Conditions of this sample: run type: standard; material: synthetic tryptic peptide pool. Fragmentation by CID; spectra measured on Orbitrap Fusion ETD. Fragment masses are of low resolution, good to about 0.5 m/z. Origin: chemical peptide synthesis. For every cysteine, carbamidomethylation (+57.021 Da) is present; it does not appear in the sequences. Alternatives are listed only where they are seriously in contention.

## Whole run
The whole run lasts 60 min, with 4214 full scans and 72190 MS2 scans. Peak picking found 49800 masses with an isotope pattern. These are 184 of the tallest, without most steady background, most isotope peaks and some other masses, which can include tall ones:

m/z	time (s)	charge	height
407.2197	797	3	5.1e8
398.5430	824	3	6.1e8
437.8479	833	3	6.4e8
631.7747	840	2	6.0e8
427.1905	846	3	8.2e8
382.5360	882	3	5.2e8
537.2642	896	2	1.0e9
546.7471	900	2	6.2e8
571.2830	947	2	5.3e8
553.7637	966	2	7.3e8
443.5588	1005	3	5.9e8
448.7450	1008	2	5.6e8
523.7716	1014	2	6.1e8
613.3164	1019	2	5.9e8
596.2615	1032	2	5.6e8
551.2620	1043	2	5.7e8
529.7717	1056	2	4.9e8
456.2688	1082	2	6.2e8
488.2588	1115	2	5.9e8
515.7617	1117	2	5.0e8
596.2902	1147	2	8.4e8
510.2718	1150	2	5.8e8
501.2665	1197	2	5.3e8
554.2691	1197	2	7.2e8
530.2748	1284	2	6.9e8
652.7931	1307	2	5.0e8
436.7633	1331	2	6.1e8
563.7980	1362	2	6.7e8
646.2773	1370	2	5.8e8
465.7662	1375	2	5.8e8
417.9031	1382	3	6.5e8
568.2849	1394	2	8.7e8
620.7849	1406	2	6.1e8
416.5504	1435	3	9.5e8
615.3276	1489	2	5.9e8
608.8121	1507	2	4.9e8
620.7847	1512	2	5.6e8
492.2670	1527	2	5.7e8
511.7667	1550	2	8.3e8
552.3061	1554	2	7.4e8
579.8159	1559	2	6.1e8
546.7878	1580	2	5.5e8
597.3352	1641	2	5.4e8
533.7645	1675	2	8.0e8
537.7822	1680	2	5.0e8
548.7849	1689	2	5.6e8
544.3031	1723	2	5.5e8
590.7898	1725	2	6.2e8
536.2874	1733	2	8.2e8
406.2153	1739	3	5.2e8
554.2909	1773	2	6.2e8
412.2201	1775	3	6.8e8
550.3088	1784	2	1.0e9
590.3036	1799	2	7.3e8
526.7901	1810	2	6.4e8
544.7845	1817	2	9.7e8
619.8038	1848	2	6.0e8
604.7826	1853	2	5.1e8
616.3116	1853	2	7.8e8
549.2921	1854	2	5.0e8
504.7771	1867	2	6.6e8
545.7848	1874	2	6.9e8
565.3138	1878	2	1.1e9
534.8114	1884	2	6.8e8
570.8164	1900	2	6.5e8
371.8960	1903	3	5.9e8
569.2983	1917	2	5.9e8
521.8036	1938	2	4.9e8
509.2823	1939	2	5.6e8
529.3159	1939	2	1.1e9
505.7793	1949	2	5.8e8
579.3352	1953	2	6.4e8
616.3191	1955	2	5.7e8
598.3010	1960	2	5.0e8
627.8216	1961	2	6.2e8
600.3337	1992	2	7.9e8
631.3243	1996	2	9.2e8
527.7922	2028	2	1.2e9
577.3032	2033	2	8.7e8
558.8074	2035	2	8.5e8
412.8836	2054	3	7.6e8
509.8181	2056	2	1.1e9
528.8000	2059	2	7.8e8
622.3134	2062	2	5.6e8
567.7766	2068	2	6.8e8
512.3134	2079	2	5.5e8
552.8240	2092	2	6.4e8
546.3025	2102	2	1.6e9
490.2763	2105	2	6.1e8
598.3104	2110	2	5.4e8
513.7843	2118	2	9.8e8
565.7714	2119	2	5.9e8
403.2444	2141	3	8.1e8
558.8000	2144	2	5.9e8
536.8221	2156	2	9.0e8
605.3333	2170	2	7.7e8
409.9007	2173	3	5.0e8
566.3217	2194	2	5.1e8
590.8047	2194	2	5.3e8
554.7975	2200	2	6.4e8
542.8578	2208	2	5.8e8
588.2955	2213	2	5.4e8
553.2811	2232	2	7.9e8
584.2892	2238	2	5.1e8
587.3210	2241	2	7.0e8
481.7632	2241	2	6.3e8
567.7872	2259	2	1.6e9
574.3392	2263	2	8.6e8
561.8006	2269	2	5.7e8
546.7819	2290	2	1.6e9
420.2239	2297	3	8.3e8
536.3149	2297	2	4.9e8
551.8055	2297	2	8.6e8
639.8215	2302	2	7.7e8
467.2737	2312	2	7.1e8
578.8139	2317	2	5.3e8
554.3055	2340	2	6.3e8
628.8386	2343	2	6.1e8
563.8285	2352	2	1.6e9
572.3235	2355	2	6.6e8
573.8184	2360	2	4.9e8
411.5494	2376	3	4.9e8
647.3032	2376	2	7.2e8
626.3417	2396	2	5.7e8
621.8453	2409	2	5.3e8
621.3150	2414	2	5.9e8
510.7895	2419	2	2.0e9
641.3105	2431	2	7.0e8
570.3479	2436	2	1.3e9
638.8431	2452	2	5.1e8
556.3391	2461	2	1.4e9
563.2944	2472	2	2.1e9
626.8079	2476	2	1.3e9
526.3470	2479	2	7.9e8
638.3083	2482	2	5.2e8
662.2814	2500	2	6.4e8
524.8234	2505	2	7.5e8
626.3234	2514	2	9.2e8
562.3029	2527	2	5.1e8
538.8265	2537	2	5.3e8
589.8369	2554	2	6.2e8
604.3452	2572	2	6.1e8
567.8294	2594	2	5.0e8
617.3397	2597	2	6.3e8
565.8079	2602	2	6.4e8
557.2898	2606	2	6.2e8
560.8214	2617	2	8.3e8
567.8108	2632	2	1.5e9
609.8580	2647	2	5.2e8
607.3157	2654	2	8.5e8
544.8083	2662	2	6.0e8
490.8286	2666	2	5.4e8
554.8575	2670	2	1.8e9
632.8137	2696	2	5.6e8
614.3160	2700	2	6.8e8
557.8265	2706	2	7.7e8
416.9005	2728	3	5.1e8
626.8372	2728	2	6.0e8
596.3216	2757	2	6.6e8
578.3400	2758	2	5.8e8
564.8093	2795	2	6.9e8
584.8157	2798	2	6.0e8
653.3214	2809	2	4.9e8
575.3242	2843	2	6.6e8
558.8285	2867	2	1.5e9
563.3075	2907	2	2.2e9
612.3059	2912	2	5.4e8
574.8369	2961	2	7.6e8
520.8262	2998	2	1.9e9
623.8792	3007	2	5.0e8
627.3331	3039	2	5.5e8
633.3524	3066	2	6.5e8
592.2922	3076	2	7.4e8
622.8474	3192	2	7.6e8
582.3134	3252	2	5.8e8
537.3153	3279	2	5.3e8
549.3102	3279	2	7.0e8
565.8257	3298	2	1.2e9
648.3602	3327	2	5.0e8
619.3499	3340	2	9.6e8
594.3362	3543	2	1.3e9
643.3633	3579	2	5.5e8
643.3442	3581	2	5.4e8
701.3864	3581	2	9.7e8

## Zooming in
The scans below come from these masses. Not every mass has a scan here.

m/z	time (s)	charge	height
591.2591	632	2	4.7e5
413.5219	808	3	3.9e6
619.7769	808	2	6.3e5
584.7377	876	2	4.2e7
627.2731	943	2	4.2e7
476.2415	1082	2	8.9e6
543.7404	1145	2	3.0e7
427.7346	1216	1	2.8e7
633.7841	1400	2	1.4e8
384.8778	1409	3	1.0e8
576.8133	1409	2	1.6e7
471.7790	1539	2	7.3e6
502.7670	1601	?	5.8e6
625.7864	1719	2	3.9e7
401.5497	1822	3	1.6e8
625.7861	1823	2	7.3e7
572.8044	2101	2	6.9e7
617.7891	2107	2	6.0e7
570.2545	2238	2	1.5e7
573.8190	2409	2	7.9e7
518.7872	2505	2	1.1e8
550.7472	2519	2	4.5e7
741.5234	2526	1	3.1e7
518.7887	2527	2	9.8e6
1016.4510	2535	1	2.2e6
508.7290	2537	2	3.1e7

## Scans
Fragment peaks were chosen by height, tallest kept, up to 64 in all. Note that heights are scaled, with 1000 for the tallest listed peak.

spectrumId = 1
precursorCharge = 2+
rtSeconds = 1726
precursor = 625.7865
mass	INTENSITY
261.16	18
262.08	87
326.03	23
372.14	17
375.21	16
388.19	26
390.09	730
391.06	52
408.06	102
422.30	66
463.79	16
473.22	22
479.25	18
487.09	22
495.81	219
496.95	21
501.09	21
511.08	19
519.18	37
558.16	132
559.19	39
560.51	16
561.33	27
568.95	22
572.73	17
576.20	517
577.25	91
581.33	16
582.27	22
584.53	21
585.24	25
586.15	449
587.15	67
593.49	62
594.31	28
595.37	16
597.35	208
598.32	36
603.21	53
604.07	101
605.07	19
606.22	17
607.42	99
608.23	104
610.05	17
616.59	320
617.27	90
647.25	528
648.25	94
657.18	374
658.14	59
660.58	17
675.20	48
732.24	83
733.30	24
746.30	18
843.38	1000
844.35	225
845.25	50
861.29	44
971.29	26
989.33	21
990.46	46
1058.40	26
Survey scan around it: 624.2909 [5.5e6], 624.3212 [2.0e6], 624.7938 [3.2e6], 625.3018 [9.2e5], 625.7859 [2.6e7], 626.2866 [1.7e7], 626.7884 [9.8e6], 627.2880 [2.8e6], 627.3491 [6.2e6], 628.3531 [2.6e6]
Candidate sequences:
1) EMM[Oxidation]PVAWQSR | very strong
Labelled peaks:
| m/z | ion |
|---|---|
| 262.08 | y2 |
| 576.20 | y4 |
| 647.25 | y5 |
| 843.38 | y7 |
| 422.30 | y7^2 |
| 990.46 | y8 |
| 495.81 | y8^2 |
| 561.33 | y9^2 |
| 408.06 | b3 |
| 604.07 | b5 |
| 675.20 | b6 |
| 861.29 | b7 |
| 989.33 | b8 |
| 558.16 | y4-H2O |
| 487.09 | b4-H2O |
| 586.15 | b5-H2O |
| 657.18 | b6-H2O |
| 971.29 | b8-H2O |
| 1058.40 | b9-H2O |
| 390.09 | y3 or b3-H2O |
| 616.59 | precursor-H2O^2 |
| 577.25 | y4 13C |
| 587.15 | b5-H2O 13C |
| 605.07 | b5 13C |
| 648.25 | y5 13C |
| 658.14 | b6-H2O 13C |
| 844.35 | y7 13C |

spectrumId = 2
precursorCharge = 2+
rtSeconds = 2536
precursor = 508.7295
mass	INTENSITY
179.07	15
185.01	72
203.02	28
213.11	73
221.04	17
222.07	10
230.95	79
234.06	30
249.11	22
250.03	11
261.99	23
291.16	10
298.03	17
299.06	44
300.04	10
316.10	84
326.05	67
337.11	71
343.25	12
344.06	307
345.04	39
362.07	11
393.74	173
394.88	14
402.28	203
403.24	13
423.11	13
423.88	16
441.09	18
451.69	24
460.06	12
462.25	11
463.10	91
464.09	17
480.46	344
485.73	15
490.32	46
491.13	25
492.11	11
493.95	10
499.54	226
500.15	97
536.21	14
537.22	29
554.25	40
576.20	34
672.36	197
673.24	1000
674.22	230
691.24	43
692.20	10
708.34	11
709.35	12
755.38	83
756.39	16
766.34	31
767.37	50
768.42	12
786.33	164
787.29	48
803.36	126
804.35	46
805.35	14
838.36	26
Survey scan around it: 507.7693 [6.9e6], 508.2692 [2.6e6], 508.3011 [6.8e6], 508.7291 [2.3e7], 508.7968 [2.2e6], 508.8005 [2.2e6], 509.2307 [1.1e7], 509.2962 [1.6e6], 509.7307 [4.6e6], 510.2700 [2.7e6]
Candidate sequences:
1) DDLPIHFC | very strong
Labelled peaks:
| m/z | ion |
|---|---|
| 463.10 | y3 |
| 576.20 | y4 |
| 673.24 | y5 |
| 786.33 | y6 |
| 393.74 | y6^2 |
| 230.95 | b2 |
| 344.06 | b3 |
| 554.25 | b5 |
| 691.24 | b6 |
| 838.36 | b7 |
| 213.11 | b2-H2O |
| 537.22 | b5-NH3 |
| 203.02 | a2 |
| 316.10 | a3 |
| 499.54 | precursor-H2O^2 |
| 464.09 | y3 13C |
| 674.22 | y5 13C |
| 692.20 | b6 13C |
| 787.29 | y6 13C |

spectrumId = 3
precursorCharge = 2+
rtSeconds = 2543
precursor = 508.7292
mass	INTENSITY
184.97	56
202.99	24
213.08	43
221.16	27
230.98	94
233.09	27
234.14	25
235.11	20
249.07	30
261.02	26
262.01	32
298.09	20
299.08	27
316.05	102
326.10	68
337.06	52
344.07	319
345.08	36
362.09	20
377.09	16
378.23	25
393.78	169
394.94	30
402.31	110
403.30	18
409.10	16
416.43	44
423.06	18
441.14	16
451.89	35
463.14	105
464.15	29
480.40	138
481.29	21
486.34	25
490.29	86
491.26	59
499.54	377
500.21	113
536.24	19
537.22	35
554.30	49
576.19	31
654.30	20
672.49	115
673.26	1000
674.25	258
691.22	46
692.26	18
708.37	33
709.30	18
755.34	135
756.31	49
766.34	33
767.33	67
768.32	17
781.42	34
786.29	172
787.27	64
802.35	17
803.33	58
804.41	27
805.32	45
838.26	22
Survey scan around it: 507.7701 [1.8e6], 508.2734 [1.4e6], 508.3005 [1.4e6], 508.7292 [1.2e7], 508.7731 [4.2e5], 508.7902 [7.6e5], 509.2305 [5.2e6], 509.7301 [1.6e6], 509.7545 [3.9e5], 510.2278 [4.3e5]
Same precursor as scan 2 and at about the same time. The peaks in common include that scan's b5, b6, b7, y3, y4, y5, y6 and y6^2.
Candidate sequences:
1) DDLPIHFC | very strong
Labelled peaks:
| m/z | ion |
|---|---|
| 463.14 | y3 |
| 576.19 | y4 |
| 673.26 | y5 |
| 786.29 | y6 |
| 393.78 | y6^2 |
| 230.98 | b2 |
| 344.07 | b3 |
| 441.14 | b4 |
| 554.30 | b5 |
| 691.22 | b6 |
| 838.26 | b7 |
| 213.08 | b2-H2O |
| 536.24 | b5-H2O |
| 202.99 | a2 |
| 316.05 | a3 |
| 499.54 | precursor-H2O^2 |
| 464.15 | y3 13C |
| 674.25 | y5 13C |
| 692.26 | b6 13C |
| 787.27 | y6 13C |

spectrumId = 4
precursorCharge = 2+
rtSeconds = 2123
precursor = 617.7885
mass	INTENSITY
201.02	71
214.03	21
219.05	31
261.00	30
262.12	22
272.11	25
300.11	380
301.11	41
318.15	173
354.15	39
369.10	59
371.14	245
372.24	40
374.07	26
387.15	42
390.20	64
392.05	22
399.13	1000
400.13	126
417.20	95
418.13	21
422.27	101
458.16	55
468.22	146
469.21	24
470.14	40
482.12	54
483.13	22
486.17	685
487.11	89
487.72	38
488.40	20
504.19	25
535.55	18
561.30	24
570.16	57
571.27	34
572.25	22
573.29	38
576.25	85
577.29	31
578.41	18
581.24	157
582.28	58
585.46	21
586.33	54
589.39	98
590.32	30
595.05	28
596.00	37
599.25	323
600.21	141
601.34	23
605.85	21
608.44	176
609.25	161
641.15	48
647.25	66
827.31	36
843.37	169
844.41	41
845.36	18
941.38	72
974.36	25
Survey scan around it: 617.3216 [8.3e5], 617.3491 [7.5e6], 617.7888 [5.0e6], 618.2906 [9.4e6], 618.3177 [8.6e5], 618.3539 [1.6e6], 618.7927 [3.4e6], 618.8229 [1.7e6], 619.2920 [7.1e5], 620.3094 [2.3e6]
Against scan 1, this peptide measures about 16.00 Da lighter. Recurring here: that scan's y4, y5, y7 and y7^2. Moved by the same mass: scan 1's b3 to 392.05, b7 to 845.36, y8 to 974.36.
Candidate sequences:
1) EMMPVAWQSR | strong
Labelled peaks:
| m/z | ion |
|---|---|
| 390.20 | y3 |
| 576.25 | y4 |
| 647.25 | y5 |
| 843.37 | y7 |
| 422.27 | y7^2 |
| 974.36 | y8 |
| 261.00 | b2 |
| 392.05 | b3 |
| 845.36 | b7 |
| 374.07 | b3-H2O |
| 570.16 | b5-H2O |
| 641.15 | b6-H2O |
| 827.31 | b7-H2O |
| 577.29 | y4 13C |
| 844.41 | y7 13C |

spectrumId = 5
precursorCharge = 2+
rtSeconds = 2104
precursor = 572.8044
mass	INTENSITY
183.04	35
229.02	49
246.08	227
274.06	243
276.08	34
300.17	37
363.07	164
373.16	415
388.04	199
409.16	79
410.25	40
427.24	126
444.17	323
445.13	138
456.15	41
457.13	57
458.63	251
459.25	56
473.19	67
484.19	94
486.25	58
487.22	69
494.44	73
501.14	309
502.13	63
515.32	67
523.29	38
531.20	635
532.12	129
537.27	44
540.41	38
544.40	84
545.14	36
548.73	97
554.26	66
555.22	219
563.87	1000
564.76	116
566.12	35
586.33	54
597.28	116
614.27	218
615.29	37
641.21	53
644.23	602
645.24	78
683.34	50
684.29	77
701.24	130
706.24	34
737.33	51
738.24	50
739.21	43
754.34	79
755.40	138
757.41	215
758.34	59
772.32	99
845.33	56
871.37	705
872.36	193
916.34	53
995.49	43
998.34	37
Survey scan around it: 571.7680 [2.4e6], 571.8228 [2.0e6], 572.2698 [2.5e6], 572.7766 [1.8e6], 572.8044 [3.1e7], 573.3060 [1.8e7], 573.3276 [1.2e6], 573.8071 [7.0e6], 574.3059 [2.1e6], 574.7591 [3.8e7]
Candidate sequences:
1) CLNLLSAPEK | very strong
Labelled peaks:
| m/z | ion |
|---|---|
| 276.08 | y2 |
| 373.16 | y3 |
| 444.17 | y4 |
| 531.20 | y5 |
| 644.23 | y6 |
| 757.41 | y7 |
| 871.37 | y8 |
| 274.06 | b2 |
| 388.04 | b3 |
| 501.14 | b4 |
| 614.27 | b5 |
| 701.24 | b6 |
| 772.32 | b7 |
| 998.34 | b9 |
| 484.19 | b4-NH3 |
| 597.28 | b5-NH3 |
| 683.34 | b6-H2O |
| 684.29 | b6-NH3 |
| 754.34 | b7-H2O |
| 755.40 | b7-NH3 |
| 246.08 | a2 |
| 473.19 | a4 |
| 427.24 | y4-NH3 or y8-H2O^2 |
| 563.87 | precursor-H2O^2 |
| 502.13 | b4 13C |
| 532.12 | y5 13C |
| 615.29 | b5 13C |
| 645.24 | y6 13C |
| 758.34 | y7 13C |
| 872.36 | y8 13C |

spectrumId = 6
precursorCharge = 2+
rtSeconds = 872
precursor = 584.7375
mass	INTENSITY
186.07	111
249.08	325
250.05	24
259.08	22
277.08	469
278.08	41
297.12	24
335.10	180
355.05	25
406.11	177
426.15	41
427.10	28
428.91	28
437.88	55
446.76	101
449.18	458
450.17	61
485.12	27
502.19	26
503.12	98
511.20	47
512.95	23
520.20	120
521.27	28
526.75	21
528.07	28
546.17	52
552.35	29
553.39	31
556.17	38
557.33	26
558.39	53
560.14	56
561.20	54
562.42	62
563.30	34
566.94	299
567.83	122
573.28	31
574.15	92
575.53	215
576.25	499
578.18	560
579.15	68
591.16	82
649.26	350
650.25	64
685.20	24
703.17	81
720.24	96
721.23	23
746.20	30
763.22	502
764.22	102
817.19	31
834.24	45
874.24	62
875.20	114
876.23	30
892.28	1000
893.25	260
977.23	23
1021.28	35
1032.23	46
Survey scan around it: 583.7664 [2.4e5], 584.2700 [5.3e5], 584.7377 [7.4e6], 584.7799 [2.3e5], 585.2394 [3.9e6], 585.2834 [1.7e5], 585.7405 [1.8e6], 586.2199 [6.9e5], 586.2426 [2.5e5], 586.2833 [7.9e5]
Candidate sequences:
1) FEENAENCR | very strong
Labelled peaks:
| m/z | ion |
|---|---|
| 335.10 | y2 |
| 449.18 | y3 |
| 578.18 | y4 |
| 649.26 | y5 |
| 763.22 | y6 |
| 892.28 | y7 |
| 446.76 | y7^2 |
| 1021.28 | y8 |
| 511.20 | y8^2 |
| 277.08 | b2 |
| 406.11 | b3 |
| 520.20 | b4 |
| 591.16 | b5 |
| 720.24 | b6 |
| 834.24 | b7 |
| 560.14 | y4-H2O |
| 746.20 | y6-NH3 |
| 874.24 | y7-H2O |
| 875.20 | y7-NH3 |
| 259.08 | b2-H2O |
| 502.19 | b4-H2O |
| 503.12 | b4-NH3 |
| 573.28 | b5-H2O |
| 574.15 | b5-NH3 |
| 703.17 | b6-NH3 |
| 817.19 | b7-NH3 |
| 977.23 | b8-NH3 |
| 249.08 | a2 |
| 575.53 | precursor-H2O^2 |
| 450.17 | y3 13C |
| 521.27 | b4 13C |
| 579.15 | y4 13C |
| 650.25 | y5 13C |
| 721.23 | b6 13C |
| 764.22 | y6 13C |
| 876.23 | y7-NH3 13C |
| 893.25 | y7 13C |

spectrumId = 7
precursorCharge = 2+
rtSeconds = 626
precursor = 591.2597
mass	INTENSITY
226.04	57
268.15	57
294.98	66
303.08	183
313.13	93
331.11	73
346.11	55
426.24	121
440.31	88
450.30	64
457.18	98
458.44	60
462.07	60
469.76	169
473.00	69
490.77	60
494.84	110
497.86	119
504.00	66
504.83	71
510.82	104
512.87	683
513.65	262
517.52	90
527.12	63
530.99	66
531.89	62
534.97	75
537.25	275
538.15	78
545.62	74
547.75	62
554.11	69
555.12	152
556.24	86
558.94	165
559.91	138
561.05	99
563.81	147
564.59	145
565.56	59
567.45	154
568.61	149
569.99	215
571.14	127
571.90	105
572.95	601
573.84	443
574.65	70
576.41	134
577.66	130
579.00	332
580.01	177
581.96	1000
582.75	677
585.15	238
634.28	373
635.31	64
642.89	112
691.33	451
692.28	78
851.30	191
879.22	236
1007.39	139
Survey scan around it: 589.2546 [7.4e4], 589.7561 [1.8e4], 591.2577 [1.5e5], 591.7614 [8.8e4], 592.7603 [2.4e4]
Candidate sequences:
1) [Acetyl]-NSSCGPPHQR | strong
Labelled peaks:
| m/z | ion |
|---|---|
| 537.25 | y4 |
| 634.28 | y5 |
| 691.33 | y6 |
| 346.11 | y6^2 |
| 851.30 | y7 |
| 426.24 | y7^2 |
| 469.76 | y8^2 |
| 331.11 | b3 |
| 879.22 | b8 |
| 1007.39 | b9 |
| 226.04 | b2-H2O |
| 313.13 | b3-H2O |
| 473.00 | b4-H2O |
| 303.08 | y2 or a3 |
| 440.31 | y3 or b8^2 |
| 581.96 | precursor-H2O^2 |
| 538.15 | y4 13C |
| 635.31 | y5 13C |
| 692.28 | y6 13C |

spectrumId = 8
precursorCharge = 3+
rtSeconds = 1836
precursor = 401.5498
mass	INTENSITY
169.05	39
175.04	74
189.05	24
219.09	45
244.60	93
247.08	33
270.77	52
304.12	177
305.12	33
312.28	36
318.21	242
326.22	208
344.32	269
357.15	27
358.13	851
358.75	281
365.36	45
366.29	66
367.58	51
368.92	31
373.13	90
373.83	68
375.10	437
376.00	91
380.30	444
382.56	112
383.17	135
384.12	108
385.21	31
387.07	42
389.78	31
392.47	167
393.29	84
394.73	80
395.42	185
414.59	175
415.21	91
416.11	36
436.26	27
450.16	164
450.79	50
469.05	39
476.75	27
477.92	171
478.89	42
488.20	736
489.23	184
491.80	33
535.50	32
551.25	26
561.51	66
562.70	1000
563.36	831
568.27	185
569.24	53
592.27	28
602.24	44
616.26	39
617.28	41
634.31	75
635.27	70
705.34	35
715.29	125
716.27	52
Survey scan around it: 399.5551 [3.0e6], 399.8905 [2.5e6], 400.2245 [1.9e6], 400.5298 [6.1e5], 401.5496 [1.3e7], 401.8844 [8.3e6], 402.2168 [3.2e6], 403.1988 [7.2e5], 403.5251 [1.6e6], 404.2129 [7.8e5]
Candidate sequences: unidentified

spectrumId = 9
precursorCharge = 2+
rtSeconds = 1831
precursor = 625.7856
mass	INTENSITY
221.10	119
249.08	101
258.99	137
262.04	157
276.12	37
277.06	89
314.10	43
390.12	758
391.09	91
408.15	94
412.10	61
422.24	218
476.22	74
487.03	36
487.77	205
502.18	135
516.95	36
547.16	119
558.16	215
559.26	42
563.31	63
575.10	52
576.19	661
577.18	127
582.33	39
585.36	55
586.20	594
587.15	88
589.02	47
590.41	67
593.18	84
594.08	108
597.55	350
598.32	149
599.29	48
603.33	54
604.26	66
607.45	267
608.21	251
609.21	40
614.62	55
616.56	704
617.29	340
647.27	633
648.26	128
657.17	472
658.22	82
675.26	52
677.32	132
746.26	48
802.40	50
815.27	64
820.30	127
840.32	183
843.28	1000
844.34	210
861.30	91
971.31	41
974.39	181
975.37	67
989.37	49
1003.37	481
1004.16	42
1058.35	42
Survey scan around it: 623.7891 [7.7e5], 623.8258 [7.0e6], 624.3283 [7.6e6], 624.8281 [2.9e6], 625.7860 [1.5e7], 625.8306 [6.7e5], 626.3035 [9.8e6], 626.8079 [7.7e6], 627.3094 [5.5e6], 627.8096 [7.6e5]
The same precursor as scan 1, but 2 min later. A modification may sit on another residue here, which would move the fragments between the two sites. Shared peaks include that scan's b6, b7, b8, y2, y4, y5, y7 and y7^2.
Candidate sequences:
1) EM[Oxidation]MPVAWQSR | very strong
Labelled peaks:
| m/z | ion |
|---|---|
| 262.04 | y2 |
| 390.12 | y3 |
| 576.19 | y4 |
| 647.27 | y5 |
| 746.26 | y6 |
| 843.28 | y7 |
| 422.24 | y7^2 |
| 974.39 | y8 |
| 487.77 | y8^2 |
| 277.06 | b2 |
| 408.15 | b3 |
| 604.26 | b5 |
| 675.26 | b6 |
| 861.30 | b7 |
| 989.37 | b8 |
| 558.16 | y4-H2O |
| 258.99 | b2-H2O |
| 487.03 | b4-H2O |
| 586.20 | b5-H2O |
| 657.17 | b6-H2O |
| 971.31 | b8-H2O |
| 1058.35 | b9-H2O |
| 249.08 | a2 |
| 616.56 | precursor-H2O^2 |
| 391.09 | y3 13C |
| 577.18 | y4 13C |
| 587.15 | b5-H2O 13C |
| 648.26 | y5 13C |
| 658.22 | b6-H2O 13C |
| 844.34 | y7 13C |
| 975.37 | y8 13C |

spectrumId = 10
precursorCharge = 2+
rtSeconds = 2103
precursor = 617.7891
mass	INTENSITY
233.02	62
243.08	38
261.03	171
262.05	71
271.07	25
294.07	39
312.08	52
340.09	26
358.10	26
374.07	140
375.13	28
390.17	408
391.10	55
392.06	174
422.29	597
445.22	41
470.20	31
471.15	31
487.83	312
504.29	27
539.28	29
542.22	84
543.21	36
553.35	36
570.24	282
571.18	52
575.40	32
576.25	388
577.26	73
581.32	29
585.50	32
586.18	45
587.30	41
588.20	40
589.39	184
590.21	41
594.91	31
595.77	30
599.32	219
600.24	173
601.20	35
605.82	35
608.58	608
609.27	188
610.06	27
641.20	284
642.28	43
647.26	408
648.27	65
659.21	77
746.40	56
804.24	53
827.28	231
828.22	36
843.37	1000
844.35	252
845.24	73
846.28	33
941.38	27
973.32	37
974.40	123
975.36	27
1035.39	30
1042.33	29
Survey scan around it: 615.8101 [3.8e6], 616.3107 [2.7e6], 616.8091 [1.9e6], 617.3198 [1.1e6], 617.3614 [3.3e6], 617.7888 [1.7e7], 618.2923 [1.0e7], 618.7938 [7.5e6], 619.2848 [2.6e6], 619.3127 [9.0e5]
The same precursor as scan 4 and at about the same time. The peaks in common include scan 4's b2, b3, y3, y4, y5, y7, y7^2 and y8.
Candidate sequences:
1) EMMPVAWQSR | very strong
Labelled peaks:
| m/z | ion |
|---|---|
| 262.05 | y2 |
| 390.17 | y3 |
| 576.25 | y4 |
| 647.26 | y5 |
| 746.40 | y6 |
| 843.37 | y7 |
| 422.29 | y7^2 |
| 974.40 | y8 |
| 487.83 | y8^2 |
| 261.03 | b2 |
| 392.06 | b3 |
| 588.20 | b5 |
| 659.21 | b6 |
| 973.32 | b8 |
| 243.08 | b2-H2O |
| 374.07 | b3-H2O |
| 471.15 | b4-H2O |
| 570.24 | b5-H2O |
| 641.20 | b6-H2O |
| 827.28 | b7-H2O |
| 1042.33 | b9-H2O |
| 233.02 | a2 |
| 608.58 | precursor-H2O^2 |
| 375.13 | b3-H2O 13C |
| 391.10 | y3 13C |
| 571.18 | b5-H2O 13C |
| 577.26 | y4 13C |
| 642.28 | b6-H2O 13C |
| 648.27 | y5 13C |
| 828.22 | b7-H2O 13C |
| 844.35 | y7 13C |
| 975.36 | y8 13C |

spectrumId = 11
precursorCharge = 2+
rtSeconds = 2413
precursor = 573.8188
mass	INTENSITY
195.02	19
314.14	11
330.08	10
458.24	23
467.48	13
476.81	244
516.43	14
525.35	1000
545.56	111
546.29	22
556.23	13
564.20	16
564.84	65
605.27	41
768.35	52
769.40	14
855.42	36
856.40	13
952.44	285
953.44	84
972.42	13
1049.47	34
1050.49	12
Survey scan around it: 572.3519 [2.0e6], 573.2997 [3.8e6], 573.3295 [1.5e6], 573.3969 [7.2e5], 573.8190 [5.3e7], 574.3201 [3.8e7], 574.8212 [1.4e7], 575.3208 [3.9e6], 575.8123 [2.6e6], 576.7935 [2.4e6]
Candidate sequences:
1) PPPSYFAIVR | very strong
Labelled peaks:
| m/z | ion |
|---|---|
| 458.24 | y4 |
| 605.27 | y5 |
| 768.35 | y6 |
| 952.44 | y8 |
| 476.81 | y8^2 |
| 1049.47 | y9 |
| 525.35 | y9^2 |
| 195.02 | b2 |
| 972.42 | b9 |
| 564.84 | precursor-H2O^2 |
| 769.40 | y6 13C |
| 953.44 | y8 13C |
| 1050.49 | y9 13C |

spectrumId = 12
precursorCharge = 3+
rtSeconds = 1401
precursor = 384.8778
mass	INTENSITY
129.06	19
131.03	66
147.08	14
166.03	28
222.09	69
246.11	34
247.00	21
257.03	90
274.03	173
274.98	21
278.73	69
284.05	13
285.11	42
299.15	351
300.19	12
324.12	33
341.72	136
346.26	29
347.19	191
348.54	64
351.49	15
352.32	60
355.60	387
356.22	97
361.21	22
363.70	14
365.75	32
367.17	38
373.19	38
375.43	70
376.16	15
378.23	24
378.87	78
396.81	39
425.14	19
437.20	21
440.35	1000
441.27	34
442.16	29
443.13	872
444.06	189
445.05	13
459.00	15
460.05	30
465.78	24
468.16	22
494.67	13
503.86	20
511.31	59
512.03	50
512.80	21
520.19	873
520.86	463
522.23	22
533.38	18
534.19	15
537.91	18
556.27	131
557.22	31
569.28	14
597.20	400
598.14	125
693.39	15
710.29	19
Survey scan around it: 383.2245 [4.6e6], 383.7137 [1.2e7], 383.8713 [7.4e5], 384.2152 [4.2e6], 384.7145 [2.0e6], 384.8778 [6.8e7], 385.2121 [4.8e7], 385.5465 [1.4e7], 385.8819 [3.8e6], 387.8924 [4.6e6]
Candidate sequences:
1) LCSVHIPQAK | very strong
Labelled peaks:
| m/z | ion |
|---|---|
| 346.26 | y3 |
| 443.13 | y4 |
| 556.27 | y5 |
| 278.73 | y5^2 |
| 396.81 | y7^2 |
| 440.35 | y8^2 |
| 520.19 | y9^2 |
| 274.03 | b2 |
| 361.21 | b3 |
| 460.05 | b4 |
| 597.20 | b5 |
| 299.15 | b5^2 |
| 355.60 | b6^2 |
| 468.16 | b8^2 |
| 503.86 | b9^2 |
| 257.03 | b2-NH3 |
| 246.11 | a2 |
| 347.19 | y6^2 or y9^3 |
| 444.06 | y4 13C |
| 557.22 | y5 13C |
| 598.14 | b5 13C |

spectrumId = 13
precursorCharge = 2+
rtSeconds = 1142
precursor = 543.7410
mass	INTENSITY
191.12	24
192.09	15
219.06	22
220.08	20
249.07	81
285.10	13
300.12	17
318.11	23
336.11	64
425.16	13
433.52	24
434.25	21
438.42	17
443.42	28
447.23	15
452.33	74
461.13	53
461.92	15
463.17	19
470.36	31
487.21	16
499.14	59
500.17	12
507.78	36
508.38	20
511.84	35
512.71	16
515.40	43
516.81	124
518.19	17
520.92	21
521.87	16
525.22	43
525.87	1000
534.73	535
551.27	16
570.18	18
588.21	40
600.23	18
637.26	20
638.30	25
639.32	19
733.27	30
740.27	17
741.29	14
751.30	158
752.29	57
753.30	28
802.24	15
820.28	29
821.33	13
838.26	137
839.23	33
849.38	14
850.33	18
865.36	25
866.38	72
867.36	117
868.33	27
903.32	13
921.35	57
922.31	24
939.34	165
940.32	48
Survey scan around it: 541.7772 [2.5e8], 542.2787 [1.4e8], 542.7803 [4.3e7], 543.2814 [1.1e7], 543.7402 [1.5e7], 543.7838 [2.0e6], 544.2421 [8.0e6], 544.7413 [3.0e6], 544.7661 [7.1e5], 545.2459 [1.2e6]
Candidate sequences:
1) FHTTTYSTE | very strong
Labelled peaks:
| m/z | ion |
|---|---|
| 249.07 | y2 |
| 336.11 | y3 |
| 499.14 | y4 |
| 588.21 | b5 |
| 751.30 | b6 |
| 838.26 | b7 |
| 318.11 | y3-H2O |
| 733.27 | b6-H2O |
| 820.28 | b7-H2O |
| 939.34 | y8 or b8 |
| 534.73 | precursor-H2O^2 |
| 500.17 | y4 13C |
| 752.29 | b6 13C |
| 821.33 | b7-H2O 13C |
| 839.23 | b7 13C |

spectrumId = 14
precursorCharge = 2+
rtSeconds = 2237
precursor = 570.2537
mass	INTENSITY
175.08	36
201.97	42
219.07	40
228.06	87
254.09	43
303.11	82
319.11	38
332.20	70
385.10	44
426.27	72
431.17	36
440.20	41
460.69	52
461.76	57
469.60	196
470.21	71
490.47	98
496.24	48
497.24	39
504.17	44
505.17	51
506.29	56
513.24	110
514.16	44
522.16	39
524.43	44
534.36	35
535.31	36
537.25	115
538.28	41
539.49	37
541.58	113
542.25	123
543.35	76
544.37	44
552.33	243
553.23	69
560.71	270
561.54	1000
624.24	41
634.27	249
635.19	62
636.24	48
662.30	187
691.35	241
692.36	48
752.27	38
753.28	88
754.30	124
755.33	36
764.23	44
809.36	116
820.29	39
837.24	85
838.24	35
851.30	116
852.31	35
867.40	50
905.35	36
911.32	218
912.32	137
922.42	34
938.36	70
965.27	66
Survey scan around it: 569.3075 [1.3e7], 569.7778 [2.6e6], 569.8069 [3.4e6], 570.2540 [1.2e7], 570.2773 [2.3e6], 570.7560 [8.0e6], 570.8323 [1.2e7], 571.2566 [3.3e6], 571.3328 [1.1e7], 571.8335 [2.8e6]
Relative to scan 7, the neutral mass is about 42.01 Da lighter. Shared peaks include scan 7's y4, y5, y6, y7 and y8^2. Shifted by that mass: that scan's b8 to 837.24, b9 to 965.27.
Candidate sequences:
1) NSSCGPPHQR | very strong
Labelled peaks:
| m/z | ion |
|---|---|
| 175.08 | y1 |
| 303.11 | y2 |
| 440.20 | y3 |
| 537.25 | y4 |
| 634.27 | y5 |
| 691.35 | y6 |
| 851.30 | y7 |
| 938.36 | y8 |
| 469.60 | y8^2 |
| 513.24 | y9^2 |
| 201.97 | b2 |
| 837.24 | b8 |
| 965.27 | b9 |
| 431.17 | b4-H2O |
| 820.29 | b8-NH3 |
| 561.54 | precursor-H2O^2 |
| 538.28 | y4 13C |
| 635.19 | y5 13C |
| 692.36 | y6 13C |
| 838.24 | b8 13C |
| 852.31 | y7 13C |

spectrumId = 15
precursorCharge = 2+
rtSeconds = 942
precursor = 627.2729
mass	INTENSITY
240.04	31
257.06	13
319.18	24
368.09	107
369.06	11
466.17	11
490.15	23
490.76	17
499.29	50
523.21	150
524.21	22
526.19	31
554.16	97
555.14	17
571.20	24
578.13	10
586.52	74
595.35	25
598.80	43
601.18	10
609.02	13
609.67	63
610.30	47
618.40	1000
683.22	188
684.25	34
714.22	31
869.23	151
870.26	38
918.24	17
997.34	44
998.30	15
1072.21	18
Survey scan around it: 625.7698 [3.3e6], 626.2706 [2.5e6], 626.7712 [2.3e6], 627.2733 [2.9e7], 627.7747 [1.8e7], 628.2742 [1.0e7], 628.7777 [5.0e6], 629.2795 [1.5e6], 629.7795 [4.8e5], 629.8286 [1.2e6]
Candidate sequences:
1) QQQWCGM[Oxidation]TAK | very strong
Labelled peaks:
| m/z | ion |
|---|---|
| 319.18 | y3 |
| 466.17 | y4 |
| 523.21 | y5 |
| 683.22 | y6 |
| 869.23 | y7 |
| 997.34 | y8 |
| 499.29 | y8^2 |
| 257.06 | b2 |
| 571.20 | b4 |
| 490.15 | y8-H2O^2 |
| 240.04 | b2-NH3 |
| 368.09 | b3-NH3 |
| 554.16 | b4-NH3 |
| 714.22 | b5-NH3 |
| 918.24 | b7-NH3 |
| 618.40 | precursor-H2O^2 |
| 369.06 | b3-NH3 13C |
| 524.21 | y5 13C |
| 555.14 | b4-NH3 13C |
| 684.25 | y6 13C |
| 870.26 | y7 13C |
| 998.30 | y8 13C |

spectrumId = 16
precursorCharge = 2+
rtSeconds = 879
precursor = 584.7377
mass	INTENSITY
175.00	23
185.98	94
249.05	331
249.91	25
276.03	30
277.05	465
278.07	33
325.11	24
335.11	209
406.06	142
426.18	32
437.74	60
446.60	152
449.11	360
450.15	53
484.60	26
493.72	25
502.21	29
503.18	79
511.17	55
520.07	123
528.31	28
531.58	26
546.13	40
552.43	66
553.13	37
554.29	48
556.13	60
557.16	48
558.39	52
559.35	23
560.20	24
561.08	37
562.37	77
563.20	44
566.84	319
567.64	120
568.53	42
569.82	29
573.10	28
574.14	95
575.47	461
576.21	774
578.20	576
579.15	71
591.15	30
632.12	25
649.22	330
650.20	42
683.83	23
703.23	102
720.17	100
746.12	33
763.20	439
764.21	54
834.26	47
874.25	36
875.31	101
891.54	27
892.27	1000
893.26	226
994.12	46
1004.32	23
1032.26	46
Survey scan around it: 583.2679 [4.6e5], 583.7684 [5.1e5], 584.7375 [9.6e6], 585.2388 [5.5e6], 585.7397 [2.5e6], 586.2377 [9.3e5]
Same precursor as scan 6 and at about the same time. The peaks in common include scan 6's y2, y3, y4, y5, y6, y7, y7^2 and y8^2.
Candidate sequences:
1) FEENAENCR | very strong
Labelled peaks:
| m/z | ion |
|---|---|
| 175.00 | y1 |
| 335.11 | y2 |
| 449.11 | y3 |
| 578.20 | y4 |
| 649.22 | y5 |
| 325.11 | y5^2 |
| 763.20 | y6 |
| 892.27 | y7 |
| 446.60 | y7^2 |
| 511.17 | y8^2 |
| 277.05 | b2 |
| 406.06 | b3 |
| 520.07 | b4 |
| 591.15 | b5 |
| 720.17 | b6 |
| 834.26 | b7 |
| 560.20 | y4-H2O |
| 561.08 | y4-NH3 |
| 632.12 | y5-NH3 |
| 746.12 | y6-NH3 |
| 874.25 | y7-H2O |
| 875.31 | y7-NH3 |
| 1004.32 | y8-NH3 |
| 503.18 | b4-NH3 |
| 573.10 | b5-H2O |
| 574.14 | b5-NH3 |
| 703.23 | b6-NH3 |
| 249.05 | a2 |
| 575.47 | precursor-H2O^2 |
| 450.15 | y3 13C |
| 579.15 | y4 13C |
| 650.20 | y5 13C |
| 764.21 | y6 13C |
| 893.26 | y7 13C |

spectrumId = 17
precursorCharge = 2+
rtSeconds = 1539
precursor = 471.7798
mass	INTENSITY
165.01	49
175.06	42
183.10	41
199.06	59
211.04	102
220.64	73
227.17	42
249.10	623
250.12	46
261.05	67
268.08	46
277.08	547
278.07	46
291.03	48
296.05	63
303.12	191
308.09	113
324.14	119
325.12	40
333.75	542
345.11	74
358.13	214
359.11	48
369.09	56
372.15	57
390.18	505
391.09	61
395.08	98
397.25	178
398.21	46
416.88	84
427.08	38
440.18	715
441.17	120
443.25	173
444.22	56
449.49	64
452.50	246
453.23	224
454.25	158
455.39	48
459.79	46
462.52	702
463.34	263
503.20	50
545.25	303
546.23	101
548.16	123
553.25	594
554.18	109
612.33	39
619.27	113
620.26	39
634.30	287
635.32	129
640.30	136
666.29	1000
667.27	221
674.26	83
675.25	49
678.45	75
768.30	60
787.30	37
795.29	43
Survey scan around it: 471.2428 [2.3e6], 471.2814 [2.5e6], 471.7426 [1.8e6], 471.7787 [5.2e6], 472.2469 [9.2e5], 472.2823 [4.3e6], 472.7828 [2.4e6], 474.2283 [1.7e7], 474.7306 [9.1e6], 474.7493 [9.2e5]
Candidate sequences:
1) YLLIHQR | weak
2) YLIIHQR | very weak
The I/L forms fit the peaks equally well.
Labelled peaks (top candidate):
| m/z | ion |
|---|---|
| 175.06 | y1 |
| 303.12 | y2 |
| 440.18 | y3 |
| 553.25 | y4 |
| 666.29 | y5 |
| 333.75 | y5^2 |
| 277.08 | b2 |
| 390.18 | b3 |
| 503.20 | b4 |
| 640.30 | b5 |
| 768.30 | b6 |
| 372.15 | b3-H2O |
| 249.10 | a2 |
| 612.33 | a5 |
| 462.52 | precursor-H2O^2 |
| 391.09 | b3 13C |
| 441.17 | y3 13C |
| 554.18 | y4 13C |
| 667.27 | y5 13C |

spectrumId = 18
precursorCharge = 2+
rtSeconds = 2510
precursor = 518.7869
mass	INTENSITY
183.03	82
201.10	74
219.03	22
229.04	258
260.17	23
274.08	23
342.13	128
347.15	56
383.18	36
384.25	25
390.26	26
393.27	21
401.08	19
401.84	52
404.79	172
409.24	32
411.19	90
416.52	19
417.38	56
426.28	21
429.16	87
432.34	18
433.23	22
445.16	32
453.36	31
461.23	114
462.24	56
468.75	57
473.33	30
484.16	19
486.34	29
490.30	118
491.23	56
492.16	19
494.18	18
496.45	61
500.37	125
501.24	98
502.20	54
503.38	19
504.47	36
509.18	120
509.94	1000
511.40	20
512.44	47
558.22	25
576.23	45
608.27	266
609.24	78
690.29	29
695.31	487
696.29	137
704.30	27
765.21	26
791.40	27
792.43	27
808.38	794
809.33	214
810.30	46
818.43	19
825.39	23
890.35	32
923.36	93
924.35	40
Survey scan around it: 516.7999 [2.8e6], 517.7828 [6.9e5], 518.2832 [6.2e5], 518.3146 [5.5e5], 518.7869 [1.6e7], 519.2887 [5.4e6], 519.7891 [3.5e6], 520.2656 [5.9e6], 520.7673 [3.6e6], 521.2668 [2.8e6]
Candidate sequences:
1) LDLSFNSLK | very strong
Labelled peaks:
| m/z | ion |
|---|---|
| 260.17 | y2 |
| 347.15 | y3 |
| 461.23 | y4 |
| 608.27 | y5 |
| 695.31 | y6 |
| 808.38 | y7 |
| 404.79 | y7^2 |
| 923.36 | y8 |
| 229.04 | b2 |
| 342.13 | b3 |
| 429.16 | b4 |
| 576.23 | b5 |
| 690.29 | b6 |
| 890.35 | b8 |
| 791.40 | y7-NH3 |
| 411.19 | b4-H2O |
| 558.22 | b5-H2O |
| 201.10 | a2 |
| 509.94 | precursor-H2O^2 |
| 609.24 | y5 13C |
| 696.29 | y6 13C |
| 809.33 | y7 13C |
| 924.35 | y8 13C |

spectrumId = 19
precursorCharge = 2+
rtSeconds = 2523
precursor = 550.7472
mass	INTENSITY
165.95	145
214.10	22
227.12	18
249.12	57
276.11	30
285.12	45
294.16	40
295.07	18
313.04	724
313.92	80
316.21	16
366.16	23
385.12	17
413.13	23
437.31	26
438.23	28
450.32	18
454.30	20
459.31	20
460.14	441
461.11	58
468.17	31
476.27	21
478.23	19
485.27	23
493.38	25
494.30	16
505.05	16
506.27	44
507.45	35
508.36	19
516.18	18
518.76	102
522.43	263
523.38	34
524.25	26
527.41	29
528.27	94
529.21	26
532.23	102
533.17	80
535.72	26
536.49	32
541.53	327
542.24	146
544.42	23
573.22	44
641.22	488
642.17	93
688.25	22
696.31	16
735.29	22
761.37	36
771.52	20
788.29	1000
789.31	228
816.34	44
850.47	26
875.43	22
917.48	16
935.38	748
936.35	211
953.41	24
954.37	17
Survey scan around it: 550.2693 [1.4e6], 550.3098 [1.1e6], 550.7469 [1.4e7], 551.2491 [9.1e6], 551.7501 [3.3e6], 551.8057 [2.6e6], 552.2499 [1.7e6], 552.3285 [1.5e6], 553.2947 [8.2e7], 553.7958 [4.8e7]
Candidate sequences:
1) FHQDLFFM[Oxidation] | very strong
Labelled peaks:
| m/z | ion |
|---|---|
| 165.95 | y1 |
| 313.04 | y2 |
| 460.14 | y3 |
| 573.22 | y4 |
| 688.25 | y5 |
| 816.34 | y6 |
| 953.41 | y7 |
| 285.12 | b2 |
| 413.13 | b3 |
| 528.27 | b4 |
| 641.22 | b5 |
| 788.29 | b6 |
| 935.38 | b7 |
| 385.12 | a3 |
| 541.53 | precursor-H2O^2 |
| 461.11 | y3 13C |
| 529.21 | b4 13C |
| 642.17 | b5 13C |
| 789.31 | b6 13C |
| 954.37 | y7 13C |

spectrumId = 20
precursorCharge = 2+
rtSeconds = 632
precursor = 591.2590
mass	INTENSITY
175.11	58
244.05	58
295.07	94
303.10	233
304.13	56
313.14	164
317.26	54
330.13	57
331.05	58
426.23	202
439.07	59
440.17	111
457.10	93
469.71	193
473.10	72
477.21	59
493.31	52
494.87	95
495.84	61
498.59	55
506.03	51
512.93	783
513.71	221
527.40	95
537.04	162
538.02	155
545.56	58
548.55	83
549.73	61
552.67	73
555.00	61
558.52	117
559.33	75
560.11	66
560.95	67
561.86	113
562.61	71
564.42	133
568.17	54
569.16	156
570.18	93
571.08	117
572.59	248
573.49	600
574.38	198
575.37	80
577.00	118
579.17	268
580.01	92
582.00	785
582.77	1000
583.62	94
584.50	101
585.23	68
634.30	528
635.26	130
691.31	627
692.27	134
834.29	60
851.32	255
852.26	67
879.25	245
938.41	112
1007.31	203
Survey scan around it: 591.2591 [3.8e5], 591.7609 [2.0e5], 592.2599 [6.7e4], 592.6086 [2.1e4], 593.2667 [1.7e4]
The same precursor as scan 7 and at about the same time. The peaks in common include scan 7's b3, b8, b9, y5, y6, y7, y7^2 and y8^2.
Candidate sequences:
1) [Acetyl]-NSSCGPPHQR | strong
Labelled peaks:
| m/z | ion |
|---|---|
| 175.11 | y1 |
| 440.17 | y3 |
| 634.30 | y5 |
| 691.31 | y6 |
| 851.32 | y7 |
| 426.23 | y7^2 |
| 938.41 | y8 |
| 469.71 | y8^2 |
| 512.93 | y9^2 |
| 244.05 | b2 |
| 331.05 | b3 |
| 879.25 | b8 |
| 1007.31 | b9 |
| 834.29 | y7-NH3 |
| 313.14 | b3-H2O |
| 473.10 | b4-H2O |
| 303.10 | y2 or a3 |
| 582.00 | precursor-H2O^2 |
| 635.26 | y5 13C |
| 692.27 | y6 13C |
| 852.26 | y7 13C |

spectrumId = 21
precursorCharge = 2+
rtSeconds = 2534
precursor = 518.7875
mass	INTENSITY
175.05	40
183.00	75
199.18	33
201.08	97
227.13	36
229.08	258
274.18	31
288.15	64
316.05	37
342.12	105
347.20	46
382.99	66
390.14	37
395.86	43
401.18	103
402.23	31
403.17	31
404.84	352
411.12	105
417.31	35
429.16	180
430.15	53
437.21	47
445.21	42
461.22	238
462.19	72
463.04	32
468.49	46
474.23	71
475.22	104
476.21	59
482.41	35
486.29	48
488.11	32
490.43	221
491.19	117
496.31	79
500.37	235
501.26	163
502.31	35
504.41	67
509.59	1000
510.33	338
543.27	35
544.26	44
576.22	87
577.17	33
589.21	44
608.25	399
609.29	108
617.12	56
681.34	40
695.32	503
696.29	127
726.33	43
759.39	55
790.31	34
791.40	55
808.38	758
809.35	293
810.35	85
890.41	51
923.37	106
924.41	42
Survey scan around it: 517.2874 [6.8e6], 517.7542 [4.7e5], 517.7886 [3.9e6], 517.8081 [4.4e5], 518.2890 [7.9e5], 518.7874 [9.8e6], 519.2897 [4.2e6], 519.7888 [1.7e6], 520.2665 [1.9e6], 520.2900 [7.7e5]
The same precursor as scan 18 and at about the same time. The peaks in common include that scan's b8, y3, y4, y5, y6, y7, y7^2 and y8.
Candidate sequences:
1) LDLSFNSLK | very strong
Labelled peaks:
| m/z | ion |
|---|---|
| 347.20 | y3 |
| 461.22 | y4 |
| 608.25 | y5 |
| 695.32 | y6 |
| 808.38 | y7 |
| 404.84 | y7^2 |
| 923.37 | y8 |
| 229.08 | b2 |
| 342.12 | b3 |
| 429.16 | b4 |
| 576.22 | b5 |
| 890.41 | b8 |
| 790.31 | y7-H2O |
| 791.40 | y7-NH3 |
| 411.12 | b4-H2O |
| 759.39 | b7-H2O |
| 201.08 | a2 |
| 401.18 | a4 |
| 509.59 | precursor-H2O^2 |
| 430.15 | b4 13C |
| 577.17 | b5 13C |
| 609.29 | y5 13C |
| 696.29 | y6 13C |
| 809.35 | y7 13C |
| 924.41 | y8 13C |

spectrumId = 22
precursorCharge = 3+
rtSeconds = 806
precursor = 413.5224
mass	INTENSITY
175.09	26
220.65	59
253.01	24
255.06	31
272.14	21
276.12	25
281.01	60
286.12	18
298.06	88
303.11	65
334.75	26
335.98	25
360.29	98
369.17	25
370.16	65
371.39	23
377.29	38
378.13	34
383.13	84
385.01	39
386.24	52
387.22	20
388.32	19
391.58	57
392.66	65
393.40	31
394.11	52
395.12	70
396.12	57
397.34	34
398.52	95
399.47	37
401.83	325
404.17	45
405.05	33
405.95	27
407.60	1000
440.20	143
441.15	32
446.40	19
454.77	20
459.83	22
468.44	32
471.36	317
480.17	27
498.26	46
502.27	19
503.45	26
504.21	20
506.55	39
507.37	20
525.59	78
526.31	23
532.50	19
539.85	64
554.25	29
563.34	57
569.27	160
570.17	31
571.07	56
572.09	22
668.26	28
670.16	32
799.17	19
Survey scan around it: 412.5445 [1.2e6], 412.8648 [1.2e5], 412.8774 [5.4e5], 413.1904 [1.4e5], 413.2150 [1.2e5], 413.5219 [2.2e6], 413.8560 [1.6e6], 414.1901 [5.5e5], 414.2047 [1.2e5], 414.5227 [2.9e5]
Candidate sequences:
1) CHLCVEHQR | very strong
Labelled peaks:
| m/z | ion |
|---|---|
| 175.09 | y1 |
| 303.11 | y2 |
| 440.20 | y3 |
| 569.27 | y4 |
| 668.26 | y5 |
| 334.75 | y5^2 |
| 471.36 | y7^2 |
| 539.85 | y8^2 |
| 360.29 | y8^3 |
| 298.06 | b2 |
| 670.16 | b5 |
| 383.13 | a3 |
| 407.60 | precursor-H2O^3 |
| 441.15 | y3 13C |
| 570.17 | y4 13C |

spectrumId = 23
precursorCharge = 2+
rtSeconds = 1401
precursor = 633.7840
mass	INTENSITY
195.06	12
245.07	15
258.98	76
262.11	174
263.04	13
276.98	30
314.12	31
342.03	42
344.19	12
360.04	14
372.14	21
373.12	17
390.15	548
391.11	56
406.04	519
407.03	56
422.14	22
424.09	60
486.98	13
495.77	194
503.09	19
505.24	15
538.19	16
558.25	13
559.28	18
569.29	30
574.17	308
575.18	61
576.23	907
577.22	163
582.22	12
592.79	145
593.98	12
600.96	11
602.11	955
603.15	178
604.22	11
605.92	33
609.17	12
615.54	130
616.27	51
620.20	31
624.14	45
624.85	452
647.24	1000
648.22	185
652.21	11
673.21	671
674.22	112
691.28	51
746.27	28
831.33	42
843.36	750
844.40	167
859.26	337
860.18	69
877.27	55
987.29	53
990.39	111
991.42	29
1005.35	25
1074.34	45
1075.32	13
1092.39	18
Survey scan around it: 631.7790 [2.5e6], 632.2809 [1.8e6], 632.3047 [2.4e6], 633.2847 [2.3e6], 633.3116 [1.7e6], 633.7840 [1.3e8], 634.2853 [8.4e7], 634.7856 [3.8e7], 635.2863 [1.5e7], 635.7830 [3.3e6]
Compared with scan 1, this peptide measures about 15.99 Da heavier. Recurring here: scan 1's y2, y4, y5, y7, y7^2, y8 and y8^2. Moved by the same mass: scan 1's b3 to 424.09, b5 to 620.20, b6 to 691.28, b7 to 877.27, b8 to 1005.35.
Candidate sequences:
1) EM[Oxidation]M[Oxidation]PVAWQSR | very strong
Labelled peaks:
| m/z | ion |
|---|---|
| 262.11 | y2 |
| 390.15 | y3 |
| 576.23 | y4 |
| 647.24 | y5 |
| 746.27 | y6 |
| 843.36 | y7 |
| 422.14 | y7^2 |
| 990.39 | y8 |
| 495.77 | y8^2 |
| 569.29 | y9^2 |
| 276.98 | b2 |
| 424.09 | b3 |
| 620.20 | b5 |
| 691.28 | b6 |
| 877.27 | b7 |
| 1005.35 | b8 |
| 1092.39 | b9 |
| 372.14 | y3-H2O |
| 258.98 | b2-H2O |
| 406.04 | b3-H2O |
| 602.11 | b5-H2O |
| 673.21 | b6-H2O |
| 859.26 | b7-H2O |
| 987.29 | b8-H2O |
| 1074.34 | b9-H2O |
| 624.85 | precursor-H2O^2 |
| 391.11 | y3 13C |
| 577.22 | y4 13C |
| 603.15 | b5-H2O 13C |
| 648.22 | y5 13C |
| 674.22 | b6-H2O 13C |
| 844.40 | y7 13C |
| 860.18 | b7-H2O 13C |
| 991.42 | y8 13C |

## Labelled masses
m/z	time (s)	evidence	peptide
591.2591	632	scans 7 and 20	[Acetyl]-NSSCGPPHQR
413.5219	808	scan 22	CHLCVEHQR
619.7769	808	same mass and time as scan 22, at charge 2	CHLCVEHQR
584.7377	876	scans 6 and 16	FEENAENCR
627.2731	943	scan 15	QQQWCGM[Oxidation]TAK
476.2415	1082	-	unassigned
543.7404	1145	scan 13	FHTTTYSTE
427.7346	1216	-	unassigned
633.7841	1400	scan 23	EM[Oxidation]M[Oxidation]PVAWQSR
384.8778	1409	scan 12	LCSVHIPQAK
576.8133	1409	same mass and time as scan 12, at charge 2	LCSVHIPQAK
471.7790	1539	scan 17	YLLIHQR (I or L uncertain)
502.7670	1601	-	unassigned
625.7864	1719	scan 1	EMM[Oxidation]PVAWQSR
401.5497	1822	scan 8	unassigned
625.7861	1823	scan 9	EM[Oxidation]MPVAWQSR
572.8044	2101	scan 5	CLNLLSAPEK
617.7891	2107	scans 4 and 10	EMMPVAWQSR
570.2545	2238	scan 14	NSSCGPPHQR
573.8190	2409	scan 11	PPPSYFAIVR
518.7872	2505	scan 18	LDLSFNSLK
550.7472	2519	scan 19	FHQDLFFM[Oxidation]
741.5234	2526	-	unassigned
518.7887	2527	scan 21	LDLSFNSLK
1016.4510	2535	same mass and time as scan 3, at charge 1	DDLPIHFC
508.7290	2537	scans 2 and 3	DDLPIHFC